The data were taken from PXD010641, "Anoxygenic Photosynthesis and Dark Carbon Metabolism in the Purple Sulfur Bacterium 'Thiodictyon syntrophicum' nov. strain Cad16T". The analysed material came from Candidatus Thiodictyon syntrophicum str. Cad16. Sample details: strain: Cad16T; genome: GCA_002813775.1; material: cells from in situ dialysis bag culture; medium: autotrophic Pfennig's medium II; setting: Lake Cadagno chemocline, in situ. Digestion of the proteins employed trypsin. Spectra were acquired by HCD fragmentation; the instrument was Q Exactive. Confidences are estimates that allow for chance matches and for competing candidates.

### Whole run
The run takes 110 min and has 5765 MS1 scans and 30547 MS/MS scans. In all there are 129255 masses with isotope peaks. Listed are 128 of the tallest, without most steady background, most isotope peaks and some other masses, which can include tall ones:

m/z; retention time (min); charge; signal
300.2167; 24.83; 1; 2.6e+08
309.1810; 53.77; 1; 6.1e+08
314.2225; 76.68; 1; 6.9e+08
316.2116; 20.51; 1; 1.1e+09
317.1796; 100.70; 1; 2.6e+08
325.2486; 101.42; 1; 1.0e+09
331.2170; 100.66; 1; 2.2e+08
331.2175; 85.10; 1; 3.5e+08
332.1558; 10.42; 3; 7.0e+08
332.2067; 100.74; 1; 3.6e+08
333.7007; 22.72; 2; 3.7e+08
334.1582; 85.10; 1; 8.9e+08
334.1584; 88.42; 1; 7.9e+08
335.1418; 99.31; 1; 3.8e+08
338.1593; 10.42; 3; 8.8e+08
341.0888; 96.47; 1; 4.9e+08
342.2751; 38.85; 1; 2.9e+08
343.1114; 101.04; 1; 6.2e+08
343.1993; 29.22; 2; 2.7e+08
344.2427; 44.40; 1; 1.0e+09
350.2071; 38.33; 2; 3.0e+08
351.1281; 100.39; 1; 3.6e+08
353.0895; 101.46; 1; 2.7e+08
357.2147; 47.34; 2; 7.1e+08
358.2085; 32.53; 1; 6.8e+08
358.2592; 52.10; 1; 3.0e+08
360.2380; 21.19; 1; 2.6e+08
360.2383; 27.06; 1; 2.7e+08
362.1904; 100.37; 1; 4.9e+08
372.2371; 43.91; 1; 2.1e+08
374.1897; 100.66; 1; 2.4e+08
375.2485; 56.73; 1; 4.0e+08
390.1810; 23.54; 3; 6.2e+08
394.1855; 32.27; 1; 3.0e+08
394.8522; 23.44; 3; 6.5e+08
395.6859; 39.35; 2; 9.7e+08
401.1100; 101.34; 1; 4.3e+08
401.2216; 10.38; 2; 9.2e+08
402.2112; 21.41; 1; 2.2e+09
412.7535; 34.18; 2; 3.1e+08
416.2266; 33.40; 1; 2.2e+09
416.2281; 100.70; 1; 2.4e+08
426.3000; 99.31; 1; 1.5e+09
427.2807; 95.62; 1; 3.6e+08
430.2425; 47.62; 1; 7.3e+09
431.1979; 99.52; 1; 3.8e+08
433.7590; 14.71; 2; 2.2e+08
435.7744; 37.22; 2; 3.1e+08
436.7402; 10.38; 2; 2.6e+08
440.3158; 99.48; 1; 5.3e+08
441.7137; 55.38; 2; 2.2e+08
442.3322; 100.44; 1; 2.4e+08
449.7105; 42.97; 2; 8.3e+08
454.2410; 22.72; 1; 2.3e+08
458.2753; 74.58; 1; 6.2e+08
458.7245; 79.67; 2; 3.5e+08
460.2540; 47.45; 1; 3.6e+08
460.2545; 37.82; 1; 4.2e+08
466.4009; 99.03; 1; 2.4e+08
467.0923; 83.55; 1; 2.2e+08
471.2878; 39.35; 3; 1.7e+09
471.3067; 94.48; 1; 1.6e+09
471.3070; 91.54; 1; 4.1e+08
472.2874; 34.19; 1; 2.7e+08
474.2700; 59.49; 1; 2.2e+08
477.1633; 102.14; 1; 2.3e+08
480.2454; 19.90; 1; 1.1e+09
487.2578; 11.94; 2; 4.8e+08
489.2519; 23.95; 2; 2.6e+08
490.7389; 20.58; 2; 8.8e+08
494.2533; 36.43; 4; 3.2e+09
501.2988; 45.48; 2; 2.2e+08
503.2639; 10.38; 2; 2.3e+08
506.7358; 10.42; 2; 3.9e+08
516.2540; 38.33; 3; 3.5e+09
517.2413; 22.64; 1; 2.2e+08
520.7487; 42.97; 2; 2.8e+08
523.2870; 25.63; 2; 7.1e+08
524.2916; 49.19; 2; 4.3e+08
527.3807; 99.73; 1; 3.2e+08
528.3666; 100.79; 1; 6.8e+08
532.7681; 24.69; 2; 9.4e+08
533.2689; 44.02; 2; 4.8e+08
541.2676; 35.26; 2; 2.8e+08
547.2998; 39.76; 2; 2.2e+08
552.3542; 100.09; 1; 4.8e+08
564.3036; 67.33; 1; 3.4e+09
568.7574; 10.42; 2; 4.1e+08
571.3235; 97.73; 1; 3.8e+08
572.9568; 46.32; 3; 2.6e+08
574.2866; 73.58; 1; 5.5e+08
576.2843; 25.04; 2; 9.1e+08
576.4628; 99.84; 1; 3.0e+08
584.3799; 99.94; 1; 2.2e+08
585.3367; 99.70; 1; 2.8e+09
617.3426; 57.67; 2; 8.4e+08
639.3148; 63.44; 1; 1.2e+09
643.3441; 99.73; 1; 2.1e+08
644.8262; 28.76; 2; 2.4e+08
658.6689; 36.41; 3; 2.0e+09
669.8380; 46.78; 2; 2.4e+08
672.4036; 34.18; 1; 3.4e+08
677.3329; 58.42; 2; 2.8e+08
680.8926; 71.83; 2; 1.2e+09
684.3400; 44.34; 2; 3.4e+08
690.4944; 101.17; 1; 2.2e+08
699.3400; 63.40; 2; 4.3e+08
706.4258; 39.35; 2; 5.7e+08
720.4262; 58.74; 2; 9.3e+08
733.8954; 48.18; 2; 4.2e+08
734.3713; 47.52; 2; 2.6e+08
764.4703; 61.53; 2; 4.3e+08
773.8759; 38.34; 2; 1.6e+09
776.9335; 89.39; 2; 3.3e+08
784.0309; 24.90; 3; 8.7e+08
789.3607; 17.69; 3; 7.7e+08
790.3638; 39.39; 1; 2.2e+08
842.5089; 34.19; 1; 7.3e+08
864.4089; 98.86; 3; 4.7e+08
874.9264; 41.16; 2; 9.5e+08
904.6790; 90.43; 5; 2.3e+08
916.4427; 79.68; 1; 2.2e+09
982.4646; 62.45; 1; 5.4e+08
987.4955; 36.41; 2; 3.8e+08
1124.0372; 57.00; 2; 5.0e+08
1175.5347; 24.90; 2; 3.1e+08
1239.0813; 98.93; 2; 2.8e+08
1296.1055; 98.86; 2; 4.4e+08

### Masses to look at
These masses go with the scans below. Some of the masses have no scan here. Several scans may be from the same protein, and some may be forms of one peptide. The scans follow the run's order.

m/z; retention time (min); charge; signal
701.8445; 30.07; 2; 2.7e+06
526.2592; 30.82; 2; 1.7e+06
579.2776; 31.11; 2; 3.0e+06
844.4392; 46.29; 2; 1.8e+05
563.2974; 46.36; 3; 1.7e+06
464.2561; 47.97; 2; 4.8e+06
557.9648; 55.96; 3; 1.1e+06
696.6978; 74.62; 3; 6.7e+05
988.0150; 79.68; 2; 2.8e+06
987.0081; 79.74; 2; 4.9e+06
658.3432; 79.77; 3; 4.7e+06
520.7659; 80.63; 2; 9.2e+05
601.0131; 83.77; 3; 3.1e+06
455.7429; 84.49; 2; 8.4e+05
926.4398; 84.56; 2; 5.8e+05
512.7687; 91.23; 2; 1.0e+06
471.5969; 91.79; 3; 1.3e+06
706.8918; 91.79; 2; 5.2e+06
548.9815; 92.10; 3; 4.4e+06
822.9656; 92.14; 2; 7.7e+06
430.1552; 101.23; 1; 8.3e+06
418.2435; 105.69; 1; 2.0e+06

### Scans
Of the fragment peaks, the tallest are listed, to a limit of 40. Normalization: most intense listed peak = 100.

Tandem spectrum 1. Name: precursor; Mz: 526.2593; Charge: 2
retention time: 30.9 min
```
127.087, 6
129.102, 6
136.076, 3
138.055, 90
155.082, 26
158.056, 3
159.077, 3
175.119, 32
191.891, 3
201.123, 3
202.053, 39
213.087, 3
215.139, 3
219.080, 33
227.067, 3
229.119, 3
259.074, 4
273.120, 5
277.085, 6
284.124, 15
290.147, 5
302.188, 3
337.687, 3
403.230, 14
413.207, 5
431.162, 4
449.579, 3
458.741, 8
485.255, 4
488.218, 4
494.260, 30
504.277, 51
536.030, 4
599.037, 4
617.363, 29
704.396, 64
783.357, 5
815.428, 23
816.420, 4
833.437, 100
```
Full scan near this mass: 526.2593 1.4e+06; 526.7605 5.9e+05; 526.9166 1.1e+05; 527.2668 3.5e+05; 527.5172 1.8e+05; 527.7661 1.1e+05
Leading candidate: AM[Oxidation]ESLTLDR
Reliability: confident, 99%
From: Argininosuccinate synthase (argG, A0A2K8U1Y8, Candidatus Thiodictyon)
Marked peaks: 175.119: y1, 290.147: y2, 403.230: y3, 504.277: y4, 617.363: y5, 704.396: y6, 833.437: y7, 219.080: b2, 273.120: y2-NH3, 815.428: y7-H2O, 155.082: b2-CH4SO, 284.124: b3-CH4SO, 494.260: parent-CH4SO^2, 201.123: SL internal, 215.139: LT internal, 229.119: LD internal, 259.074: M[Oxidation]E-H2O internal, 277.085: M[Oxidation]E internal

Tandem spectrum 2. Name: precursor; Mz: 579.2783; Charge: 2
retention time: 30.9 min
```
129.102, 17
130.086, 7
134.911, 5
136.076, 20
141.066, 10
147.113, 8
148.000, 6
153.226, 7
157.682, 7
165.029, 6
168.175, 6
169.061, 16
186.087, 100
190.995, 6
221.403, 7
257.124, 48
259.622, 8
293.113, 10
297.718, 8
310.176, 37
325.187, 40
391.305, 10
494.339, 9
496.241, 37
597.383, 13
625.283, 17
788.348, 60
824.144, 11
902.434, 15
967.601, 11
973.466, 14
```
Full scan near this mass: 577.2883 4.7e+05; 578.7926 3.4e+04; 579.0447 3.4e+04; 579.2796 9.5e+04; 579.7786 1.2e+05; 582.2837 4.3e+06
Leading candidate: ANALYEGEYK
Reliability: confident, 99%
From: Argininosuccinate synthase (argG, A0A2K8U1Y8, Candidatus Thiodictyon)
Marked peaks: 147.113: y1, 310.176: y2, 496.241: y4, 625.283: y5, 788.348: y6, 186.087: b2, 257.124: b3, 129.102: y1-H2O, 130.086: y1-NH3, 169.061: b2-NH3, 293.113: YE internal, 136.076: imm(Y)

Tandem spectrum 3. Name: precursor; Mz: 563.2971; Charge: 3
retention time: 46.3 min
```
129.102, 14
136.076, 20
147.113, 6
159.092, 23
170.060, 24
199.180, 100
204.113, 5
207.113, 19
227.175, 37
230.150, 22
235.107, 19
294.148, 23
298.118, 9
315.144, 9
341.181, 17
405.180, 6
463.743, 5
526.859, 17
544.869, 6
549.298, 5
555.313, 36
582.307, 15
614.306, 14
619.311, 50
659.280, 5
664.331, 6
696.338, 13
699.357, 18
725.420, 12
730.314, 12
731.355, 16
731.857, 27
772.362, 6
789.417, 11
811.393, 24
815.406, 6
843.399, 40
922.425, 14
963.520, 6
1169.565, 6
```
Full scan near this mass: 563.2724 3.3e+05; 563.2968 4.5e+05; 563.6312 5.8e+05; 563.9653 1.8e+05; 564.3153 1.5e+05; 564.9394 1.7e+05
Leading candidate: LLAYAETHGIPVEM[Oxidation]K
Reliability: confident, 99%
From: Argininosuccinate synthase (argG, A0A2K8U1Y8, Candidatus Thiodictyon)
Marked peaks: 147.113: y1, 294.148: y2, 619.311: y5, 789.417: y7, 463.743: y8^2, 614.306: y11^2, 731.355: y13^2, 227.175: b2, 129.102: y1-H2O, 230.150: y2-CH4SO, 405.180: y3-H2O, 555.313: y5-CH4SO, 725.420: y7-CH4SO, 963.520: y9-CH4SO, 582.307: y11-CH4SO^2, 699.357: y13-CH4SO^2, 199.180: a2, 136.076: imm(Y), 731.857: y13^2 M+1

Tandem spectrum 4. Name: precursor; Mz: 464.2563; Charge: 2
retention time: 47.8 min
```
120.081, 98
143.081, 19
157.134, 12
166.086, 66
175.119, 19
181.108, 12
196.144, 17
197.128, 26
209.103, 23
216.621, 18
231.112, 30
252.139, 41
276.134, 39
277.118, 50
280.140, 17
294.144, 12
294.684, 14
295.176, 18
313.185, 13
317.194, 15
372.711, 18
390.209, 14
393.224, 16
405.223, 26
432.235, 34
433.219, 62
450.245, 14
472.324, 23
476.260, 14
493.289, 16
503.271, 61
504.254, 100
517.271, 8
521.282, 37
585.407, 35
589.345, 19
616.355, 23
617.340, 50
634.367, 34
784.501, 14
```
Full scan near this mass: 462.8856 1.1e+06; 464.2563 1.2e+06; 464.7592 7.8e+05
Leading candidate: QLAHALQF
Reliability: confident, 99%
From: ATP synthase subunit delta (atpH, A0A2K8UG71, Candidatus Thiodictyon)
Marked peaks: 166.086: y1, 294.144: y2, 313.185: b3, 450.245: b4, 521.282: b5, 634.367: b6, 276.134: y2-H2O, 277.118: y2-NH3, 295.176: b3-H2O, 432.235: b4-H2O, 433.219: b4-NH3, 216.621: b4-H2O^2, 503.271: b5-H2O, 504.254: b5-NH3, 252.139: b5-H2O^2, 616.355: b6-H2O, 617.340: b6-NH3, 372.711: b7-H2O^2, 493.289: a5, 181.108: AH-CO internal, 209.103: AH internal, 280.140: AHA internal, 393.224: LAHA internal, 120.081: imm(F)

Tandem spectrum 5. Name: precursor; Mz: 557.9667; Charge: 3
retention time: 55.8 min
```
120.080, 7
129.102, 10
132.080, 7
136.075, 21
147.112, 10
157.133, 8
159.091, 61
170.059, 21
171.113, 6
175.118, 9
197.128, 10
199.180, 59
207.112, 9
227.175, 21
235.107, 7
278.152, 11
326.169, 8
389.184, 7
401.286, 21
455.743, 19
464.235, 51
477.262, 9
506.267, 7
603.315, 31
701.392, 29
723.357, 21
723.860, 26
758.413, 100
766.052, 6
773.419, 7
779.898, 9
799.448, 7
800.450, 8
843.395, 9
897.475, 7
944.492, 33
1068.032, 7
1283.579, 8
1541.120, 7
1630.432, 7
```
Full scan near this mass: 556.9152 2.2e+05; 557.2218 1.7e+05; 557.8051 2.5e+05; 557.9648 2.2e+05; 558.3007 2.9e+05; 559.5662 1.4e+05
Against scan 3, the neutral mass is about 15.99 Da lighter. The peaks in common include scan 3's b2 and y1. Shifted by that mass, divided by the ion's charge: scan 3's y2 to 278.152, y5 to 603.315, y7 to 773.419, y8^2 to 455.743, y13^2 to 723.357.
Leading candidate: LLAYAETHGIPVEMK
Reliability: confident, 99%
From: Argininosuccinate synthase (argG, A0A2K8U1Y8, Candidatus Thiodictyon)
Marked peaks: 147.112: y1, 278.152: y2, 506.267: y4, 603.315: y5, 773.419: y7, 455.743: y8^2, 723.357: y13^2, 779.898: y14^2, 227.175: b2, 129.102: y1-H2O, 389.184: y3-H2O, 199.180: a2, 326.169: PVE internal, 136.075: imm(Y), 723.860: y13^2 M+1

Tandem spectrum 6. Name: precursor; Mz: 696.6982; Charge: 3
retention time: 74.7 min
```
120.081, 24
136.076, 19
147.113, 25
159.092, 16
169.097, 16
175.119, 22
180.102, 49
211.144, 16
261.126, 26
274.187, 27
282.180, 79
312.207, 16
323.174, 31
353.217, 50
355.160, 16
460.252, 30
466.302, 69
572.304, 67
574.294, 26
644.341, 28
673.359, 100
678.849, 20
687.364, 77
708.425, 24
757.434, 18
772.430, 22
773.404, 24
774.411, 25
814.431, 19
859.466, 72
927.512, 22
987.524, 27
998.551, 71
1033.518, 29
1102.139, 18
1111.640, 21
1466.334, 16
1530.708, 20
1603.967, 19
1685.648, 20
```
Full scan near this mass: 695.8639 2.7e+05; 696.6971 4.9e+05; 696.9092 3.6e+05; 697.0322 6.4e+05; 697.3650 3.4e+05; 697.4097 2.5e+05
Leading candidate: LM[Oxidation]LQAAIDQTQSVVNGEVR
Reliability: confident, 99%
From: Argininosuccinate synthase (argG, A0A2K8U1Y8, Candidatus Thiodictyon)
Marked peaks: 175.119: y1, 274.187: y2, 460.252: y4, 574.294: y5, 673.359: y6, 772.430: y7, 859.466: y8, 987.524: y9, 261.126: b2, 644.341: b6, 757.434: b7
Probably mixed in: LPALAIEIPEQAK (2+), giving 147.113: y1, 211.144: b2, 282.180: b3, 466.302: b5, 572.304: y5, 708.425: b7, 814.431: y7, 927.512: y8, 998.551: y9, 1111.640: y10

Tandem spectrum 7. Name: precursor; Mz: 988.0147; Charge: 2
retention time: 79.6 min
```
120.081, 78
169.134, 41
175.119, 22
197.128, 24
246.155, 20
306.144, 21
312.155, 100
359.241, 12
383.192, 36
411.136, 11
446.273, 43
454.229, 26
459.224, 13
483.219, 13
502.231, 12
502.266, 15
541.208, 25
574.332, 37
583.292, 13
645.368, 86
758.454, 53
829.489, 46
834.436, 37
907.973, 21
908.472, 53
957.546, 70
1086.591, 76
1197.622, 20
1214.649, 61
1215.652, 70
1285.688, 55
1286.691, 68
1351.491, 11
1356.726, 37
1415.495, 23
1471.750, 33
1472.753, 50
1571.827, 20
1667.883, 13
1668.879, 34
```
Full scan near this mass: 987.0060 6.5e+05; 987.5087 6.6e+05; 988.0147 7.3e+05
Leading candidate: SAFPVDAAQEQALAQSLAR isolated at M+2
Reliability: confident, 99%
From: ATP synthase subunit delta (atpH, A0A2K8UG71, Candidatus Thiodictyon)
Marked peaks: 175.119: y1, 246.155: y2, 359.241: y3, 446.273: y4, 574.332: y5, 645.368: y6, 758.454: y7, 829.489: y8, 957.546: y9, 1086.591: y10, 1214.649: y11, 1285.688: y12, 1356.726: y13, 1471.750: y14, 1667.883: y16, 834.436: y16^2, 907.973: y17^2, 306.144: b3, 502.266: b5, 1197.622: y11-NH3, 169.134: PV-CO internal, 197.128: PV internal, 312.155: PVD internal, 383.192: PVDA internal, 454.229: PVDAA internal, 459.224: FPVD internal, 120.081: imm(F), 908.472: y17^2 M+1, 1215.652: y11 M+1, 1286.691: y12 M+1, 1472.753: y14 M+1, 1668.879: y16 M+1

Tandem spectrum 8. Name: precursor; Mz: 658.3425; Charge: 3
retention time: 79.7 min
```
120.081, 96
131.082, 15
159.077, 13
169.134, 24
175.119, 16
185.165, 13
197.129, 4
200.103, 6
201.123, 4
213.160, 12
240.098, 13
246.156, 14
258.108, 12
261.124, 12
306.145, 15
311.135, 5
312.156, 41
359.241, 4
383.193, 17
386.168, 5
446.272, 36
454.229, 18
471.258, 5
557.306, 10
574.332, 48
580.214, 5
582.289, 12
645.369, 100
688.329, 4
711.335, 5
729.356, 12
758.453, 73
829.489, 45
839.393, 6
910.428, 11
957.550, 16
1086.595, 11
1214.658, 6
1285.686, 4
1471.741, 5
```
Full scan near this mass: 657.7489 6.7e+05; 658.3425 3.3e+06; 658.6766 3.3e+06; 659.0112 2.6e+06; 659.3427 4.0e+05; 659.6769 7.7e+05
Leading candidate: SAFPVDAAQEQALAQSLAR
Reliability: confident, 99%
From: ATP synthase subunit delta (atpH, A0A2K8UG71, Candidatus Thiodictyon)
Marked peaks: 175.119: y1, 246.156: y2, 359.241: y3, 446.272: y4, 574.332: y5, 645.369: y6, 758.453: y7, 829.489: y8, 957.550: y9, 1086.595: y10, 1214.658: y11, 1285.686: y12, 1471.741: y14, 159.077: b2, 306.145: b3, 688.329: b7, 557.306: y5-NH3, 131.082: a2, 169.134: PV-CO internal, 197.129: PV internal, 200.103: AQ internal, 201.123: SL internal, 240.098: QE-H2O internal, 258.108: QE internal, 312.156: PVD internal, 383.193: PVDA internal, 386.168: QEQ internal, 454.229: PVDAA internal, 582.289: PVDAAQ internal, 120.081: imm(F)

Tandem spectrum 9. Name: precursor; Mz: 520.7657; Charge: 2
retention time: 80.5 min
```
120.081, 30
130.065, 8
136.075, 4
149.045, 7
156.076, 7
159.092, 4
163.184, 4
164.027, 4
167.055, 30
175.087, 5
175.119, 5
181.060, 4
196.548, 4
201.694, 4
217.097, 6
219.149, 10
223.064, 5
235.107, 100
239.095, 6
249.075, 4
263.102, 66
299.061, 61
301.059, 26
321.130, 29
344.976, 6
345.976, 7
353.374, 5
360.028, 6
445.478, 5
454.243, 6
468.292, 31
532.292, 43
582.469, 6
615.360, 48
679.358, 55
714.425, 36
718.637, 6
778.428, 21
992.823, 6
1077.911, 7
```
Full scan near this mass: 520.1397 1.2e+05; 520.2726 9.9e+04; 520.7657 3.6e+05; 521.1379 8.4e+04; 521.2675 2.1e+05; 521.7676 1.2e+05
Leading candidate: DFVFPM[Oxidation]LR
Reliability: confident, 99%
From: Argininosuccinate synthase (argG, A0A2K8U1Y8, Candidatus Thiodictyon)
Marked peaks: 175.119: y1, 532.292: y4, 679.358: y5, 778.428: y6, 263.102: b2, 468.292: y4-CH4SO, 615.360: y5-CH4SO, 714.425: y6-CH4SO, 235.107: a2, 120.081: imm(F)

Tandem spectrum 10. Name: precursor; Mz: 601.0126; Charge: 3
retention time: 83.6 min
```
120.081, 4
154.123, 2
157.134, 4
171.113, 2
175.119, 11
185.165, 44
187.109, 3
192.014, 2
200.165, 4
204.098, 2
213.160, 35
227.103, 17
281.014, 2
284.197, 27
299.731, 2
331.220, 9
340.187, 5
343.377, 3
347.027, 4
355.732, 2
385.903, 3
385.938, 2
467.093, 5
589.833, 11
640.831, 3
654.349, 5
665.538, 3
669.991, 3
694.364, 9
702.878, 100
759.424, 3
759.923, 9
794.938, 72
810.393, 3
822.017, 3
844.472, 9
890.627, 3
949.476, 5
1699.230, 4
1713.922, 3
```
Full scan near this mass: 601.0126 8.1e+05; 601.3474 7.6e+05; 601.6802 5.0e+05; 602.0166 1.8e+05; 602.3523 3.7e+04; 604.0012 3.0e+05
Leading candidate: LVALPEIVTLYEERR
Reliability: confident, 99%
From: ATP synthase subunit delta (atpH, A0A2K8UG71, Candidatus Thiodictyon)
Marked peaks: 175.119: y1, 331.220: y2, 589.833: y9^2, 654.349: y10^2, 702.878: y11^2, 759.424: y12^2, 794.938: y13^2, 844.472: y14^2, 213.160: b2, 284.197: b3, 949.476: y7-NH3, 694.364: y11-NH3^2, 185.165: a2, 171.113: VA internal, 227.103: PE internal, 340.187: LPE internal

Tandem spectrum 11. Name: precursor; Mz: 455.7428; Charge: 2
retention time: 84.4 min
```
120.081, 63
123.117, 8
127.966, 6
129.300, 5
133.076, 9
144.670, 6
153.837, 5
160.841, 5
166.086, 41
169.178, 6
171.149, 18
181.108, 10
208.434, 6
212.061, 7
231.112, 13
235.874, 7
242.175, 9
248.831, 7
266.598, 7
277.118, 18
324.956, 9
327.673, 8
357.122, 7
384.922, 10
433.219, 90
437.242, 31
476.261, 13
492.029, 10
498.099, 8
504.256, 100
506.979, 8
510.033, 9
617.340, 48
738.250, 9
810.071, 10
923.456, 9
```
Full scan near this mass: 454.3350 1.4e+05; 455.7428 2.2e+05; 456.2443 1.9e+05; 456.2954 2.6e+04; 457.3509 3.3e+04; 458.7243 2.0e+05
Compared with scan 4, this peptide measures about 17.03 Da lighter. The peaks in common include that scan's y1. Moved by the same mass: scan 4's b4 to 433.219, b5 to 504.256, b6 to 617.340.
Leading candidate: [Gln->pyro-Glu]-QLAHALQF
Reliability: confident, 99%
From: ATP synthase subunit delta (atpH, A0A2K8UG71, Candidatus Thiodictyon)
Marked peaks: 166.086: y1, 433.219: b4, 504.256: b5, 617.340: b6, 277.118: y2-NH3, 476.261: a5, 120.081: imm(F)

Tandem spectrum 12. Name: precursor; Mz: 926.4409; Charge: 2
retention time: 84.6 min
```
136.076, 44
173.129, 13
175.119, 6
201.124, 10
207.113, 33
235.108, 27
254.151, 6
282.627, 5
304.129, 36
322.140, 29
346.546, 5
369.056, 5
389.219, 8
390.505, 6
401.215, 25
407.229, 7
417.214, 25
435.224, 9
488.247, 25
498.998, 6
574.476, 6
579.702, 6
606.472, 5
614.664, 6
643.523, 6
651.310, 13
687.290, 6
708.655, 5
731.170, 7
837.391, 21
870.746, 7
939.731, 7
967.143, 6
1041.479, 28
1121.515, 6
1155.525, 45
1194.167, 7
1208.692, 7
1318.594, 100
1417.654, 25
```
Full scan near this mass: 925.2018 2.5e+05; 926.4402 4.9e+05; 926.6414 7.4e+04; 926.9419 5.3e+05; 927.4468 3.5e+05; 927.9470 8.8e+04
Leading candidate: YASLVYNGFWYSPER
Reliability: confident, 99%
From: Argininosuccinate synthase (argG, A0A2K8U1Y8, Candidatus Thiodictyon)
Marked peaks: 175.119: y1, 401.215: y3, 488.247: y4, 651.310: y5, 837.391: y6, 1041.479: y8, 1155.525: y9, 1318.594: y10, 1417.654: y11, 235.108: b2, 322.140: b3, 435.224: b4, 304.129: b3-H2O, 417.214: b4-H2O, 207.113: a2, 407.229: a4, 173.129: SL-CO internal, 201.124: SL internal, 136.076: imm(Y)

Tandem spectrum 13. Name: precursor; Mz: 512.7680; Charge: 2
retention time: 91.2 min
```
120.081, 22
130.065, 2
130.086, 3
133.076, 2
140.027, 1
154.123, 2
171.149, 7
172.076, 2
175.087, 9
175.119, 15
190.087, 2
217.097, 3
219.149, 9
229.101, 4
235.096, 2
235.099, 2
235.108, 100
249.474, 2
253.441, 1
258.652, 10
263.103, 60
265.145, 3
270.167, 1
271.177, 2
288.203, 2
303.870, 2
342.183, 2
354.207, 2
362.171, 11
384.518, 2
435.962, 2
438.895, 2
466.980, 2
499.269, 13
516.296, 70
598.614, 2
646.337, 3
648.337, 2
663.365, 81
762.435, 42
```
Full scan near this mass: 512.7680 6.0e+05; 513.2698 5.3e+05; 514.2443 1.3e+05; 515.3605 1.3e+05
Compared with scan 9, the neutral mass is about 16.00 Da lighter. The peaks in common include scan 9's b2 and y1. Moved by the same mass: scan 9's y4 to 516.296, y5 to 663.365, y6 to 762.435.
Leading candidate: DFVFPMLR
Reliability: confident, 99%
From: Argininosuccinate synthase (argG, A0A2K8U1Y8, Candidatus Thiodictyon)
Marked peaks: 175.119: y1, 288.203: y2, 516.296: y4, 258.652: y4^2, 663.365: y5, 762.435: y6, 263.103: b2, 362.171: b3, 271.177: y2-NH3, 499.269: y4-NH3, 646.337: y5-NH3, 235.108: a2, 229.101: PM internal, 342.183: PML internal, 120.081: imm(F)

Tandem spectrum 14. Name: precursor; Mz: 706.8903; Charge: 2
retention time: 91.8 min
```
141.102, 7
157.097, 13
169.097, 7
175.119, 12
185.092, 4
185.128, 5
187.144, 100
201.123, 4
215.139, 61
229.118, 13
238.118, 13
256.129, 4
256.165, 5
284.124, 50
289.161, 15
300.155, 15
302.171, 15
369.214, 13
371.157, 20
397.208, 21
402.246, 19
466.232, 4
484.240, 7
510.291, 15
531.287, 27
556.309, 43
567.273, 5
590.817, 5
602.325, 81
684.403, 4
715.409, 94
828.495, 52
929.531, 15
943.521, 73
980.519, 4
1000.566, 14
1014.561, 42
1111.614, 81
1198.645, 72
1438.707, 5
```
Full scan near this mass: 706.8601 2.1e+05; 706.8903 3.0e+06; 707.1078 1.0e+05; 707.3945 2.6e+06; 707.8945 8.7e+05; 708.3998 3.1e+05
Leading candidate: TLSPADLLAELNR
Reliability: confident, 99%
From: Argininosuccinate synthase (argG, A0A2K8U1Y8, Candidatus Thiodictyon)
Marked peaks: 175.119: y1, 289.161: y2, 402.246: y3, 531.287: y4, 602.325: y5, 715.409: y6, 828.495: y7, 943.521: y8, 1014.561: y9, 1111.614: y10, 556.309: y10^2, 1198.645: y11, 215.139: b2, 302.171: b3, 590.817: y11-H2O^2, 567.273: b6-H2O, 187.144: a2, 141.102: PA-CO internal, 157.097: SP-CO internal, 169.097: PA internal, 185.092: SP internal, 185.128: LA internal, 201.123: LS internal, 229.118: DL internal, 238.118: SPA-H2O internal, 256.129: SPA internal, 284.124: PAD internal, 300.155: ADL internal, 369.214: LSPA internal, 371.157: SPAD internal, 397.208: PADL internal, 510.291: PADLL internal

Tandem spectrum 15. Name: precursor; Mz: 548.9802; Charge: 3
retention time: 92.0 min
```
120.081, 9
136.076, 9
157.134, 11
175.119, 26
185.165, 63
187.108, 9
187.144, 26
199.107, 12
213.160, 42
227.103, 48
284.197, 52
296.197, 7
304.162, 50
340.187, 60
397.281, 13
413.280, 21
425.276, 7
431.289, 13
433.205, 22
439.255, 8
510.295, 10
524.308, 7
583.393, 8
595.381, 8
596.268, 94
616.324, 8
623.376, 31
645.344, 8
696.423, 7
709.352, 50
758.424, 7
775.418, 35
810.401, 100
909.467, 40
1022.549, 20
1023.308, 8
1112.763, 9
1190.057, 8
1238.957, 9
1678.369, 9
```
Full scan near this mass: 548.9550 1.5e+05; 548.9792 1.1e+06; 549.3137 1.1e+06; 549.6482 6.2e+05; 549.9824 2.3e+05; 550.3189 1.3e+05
Against scan 10, this peptide measures about 156.10 Da lighter. The peaks in common include scan 10's b2, b3 and y1.
Leading candidate: LVALPEIVTLYEER
Reliability: confident, 99%
From: ATP synthase subunit delta (atpH, A0A2K8UG71, Candidatus Thiodictyon)
Marked peaks: 175.119: y1, 304.162: y2, 433.205: y3, 596.268: y4, 709.352: y5, 810.401: y6, 909.467: y7, 1022.549: y8, 213.160: b2, 284.197: b3, 397.281: b4, 623.376: b6, 185.165: a2, 595.381: a6, 199.107: PE-CO internal, 227.103: PE internal, 340.187: LPE internal, 439.255: PEIV internal, 136.076: imm(Y)

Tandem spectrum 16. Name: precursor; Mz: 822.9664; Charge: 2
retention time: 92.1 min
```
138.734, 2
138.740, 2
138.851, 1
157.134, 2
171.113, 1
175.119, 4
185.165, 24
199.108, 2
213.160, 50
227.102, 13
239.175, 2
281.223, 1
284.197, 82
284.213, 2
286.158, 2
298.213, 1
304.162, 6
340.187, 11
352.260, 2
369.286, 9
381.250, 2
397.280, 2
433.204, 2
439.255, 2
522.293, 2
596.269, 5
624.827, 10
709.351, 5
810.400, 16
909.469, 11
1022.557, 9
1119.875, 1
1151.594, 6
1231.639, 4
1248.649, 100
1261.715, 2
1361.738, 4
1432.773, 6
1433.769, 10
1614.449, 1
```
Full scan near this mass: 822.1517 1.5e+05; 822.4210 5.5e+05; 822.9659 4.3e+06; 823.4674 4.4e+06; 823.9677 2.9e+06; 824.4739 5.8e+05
The same neutral mass as scan 15, at another charge and at about the same time. Recurring here: scan 15's y1, y2, y3, y4, y5, y6, y7 and y8.
Leading candidate: LVALPEIVTLYEER
Reliability: confident, 99%
From: ATP synthase subunit delta (atpH, A0A2K8UG71, Candidatus Thiodictyon)
Marked peaks: 175.119: y1, 304.162: y2, 433.204: y3, 596.269: y4, 709.351: y5, 810.400: y6, 909.469: y7, 1022.557: y8, 1151.594: y9, 1248.649: y10, 624.827: y10^2, 1361.738: y11, 1432.773: y12, 213.160: b2, 284.197: b3, 397.280: b4, 185.165: a2, 369.286: a4, 171.113: VA internal, 199.108: PE-CO internal, 227.102: PE internal, 340.187: LPE internal, 381.250: VALP internal, 439.255: PEIV internal, 1433.769: y12 M+1

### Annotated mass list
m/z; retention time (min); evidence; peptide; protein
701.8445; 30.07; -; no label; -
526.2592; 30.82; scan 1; AM[Oxidation]ESLTLDR; argG
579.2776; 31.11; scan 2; ANALYEGEYK; argG
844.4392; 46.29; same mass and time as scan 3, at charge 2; LLAYAETHGIPVEM[Oxidation]K; argG
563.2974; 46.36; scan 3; LLAYAETHGIPVEM[Oxidation]K; argG
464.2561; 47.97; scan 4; QLAHALQF; atpH
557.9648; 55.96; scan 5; LLAYAETHGIPVEMK; argG
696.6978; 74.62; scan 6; LM[Oxidation]LQAAIDQTQSVVNGEVR; argG
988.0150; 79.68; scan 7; SAFPVDAAQEQALAQSLAR isolated at M+2; atpH
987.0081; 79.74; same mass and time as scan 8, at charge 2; SAFPVDAAQEQALAQSLAR; atpH
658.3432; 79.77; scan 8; SAFPVDAAQEQALAQSLAR; atpH
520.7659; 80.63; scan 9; DFVFPM[Oxidation]LR; argG
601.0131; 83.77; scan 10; LVALPEIVTLYEERR; atpH
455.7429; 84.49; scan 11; [Gln->pyro-Glu]-QLAHALQF; atpH
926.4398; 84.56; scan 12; YASLVYNGFWYSPER; argG
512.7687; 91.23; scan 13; DFVFPMLR; argG
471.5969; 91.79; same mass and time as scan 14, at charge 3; TLSPADLLAELNR; argG
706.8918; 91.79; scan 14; TLSPADLLAELNR; argG
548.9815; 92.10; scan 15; LVALPEIVTLYEER; atpH
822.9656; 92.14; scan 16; LVALPEIVTLYEER; atpH
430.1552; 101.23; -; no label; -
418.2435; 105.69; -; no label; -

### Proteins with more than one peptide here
- Scans 1, 2, 3, 5, 6, 9, 12, 13 and 14: 7 peptides of Argininosuccinate synthase (argG, A0A2K8U1Y8, Candidatus Thiodictyon). These scans cover residues 74-91, 159-173, 241-253, 293-301 and 314-347 of its 406 residues.
- Scans 4, 7, 8, 10, 11, 15 and 16: 4 peptides of ATP synthase subunit delta (atpH, A0A2K8UG71, Candidatus Thiodictyon). These scans cover residues 88-102, 115-133 and 172-179 of its 179 residues.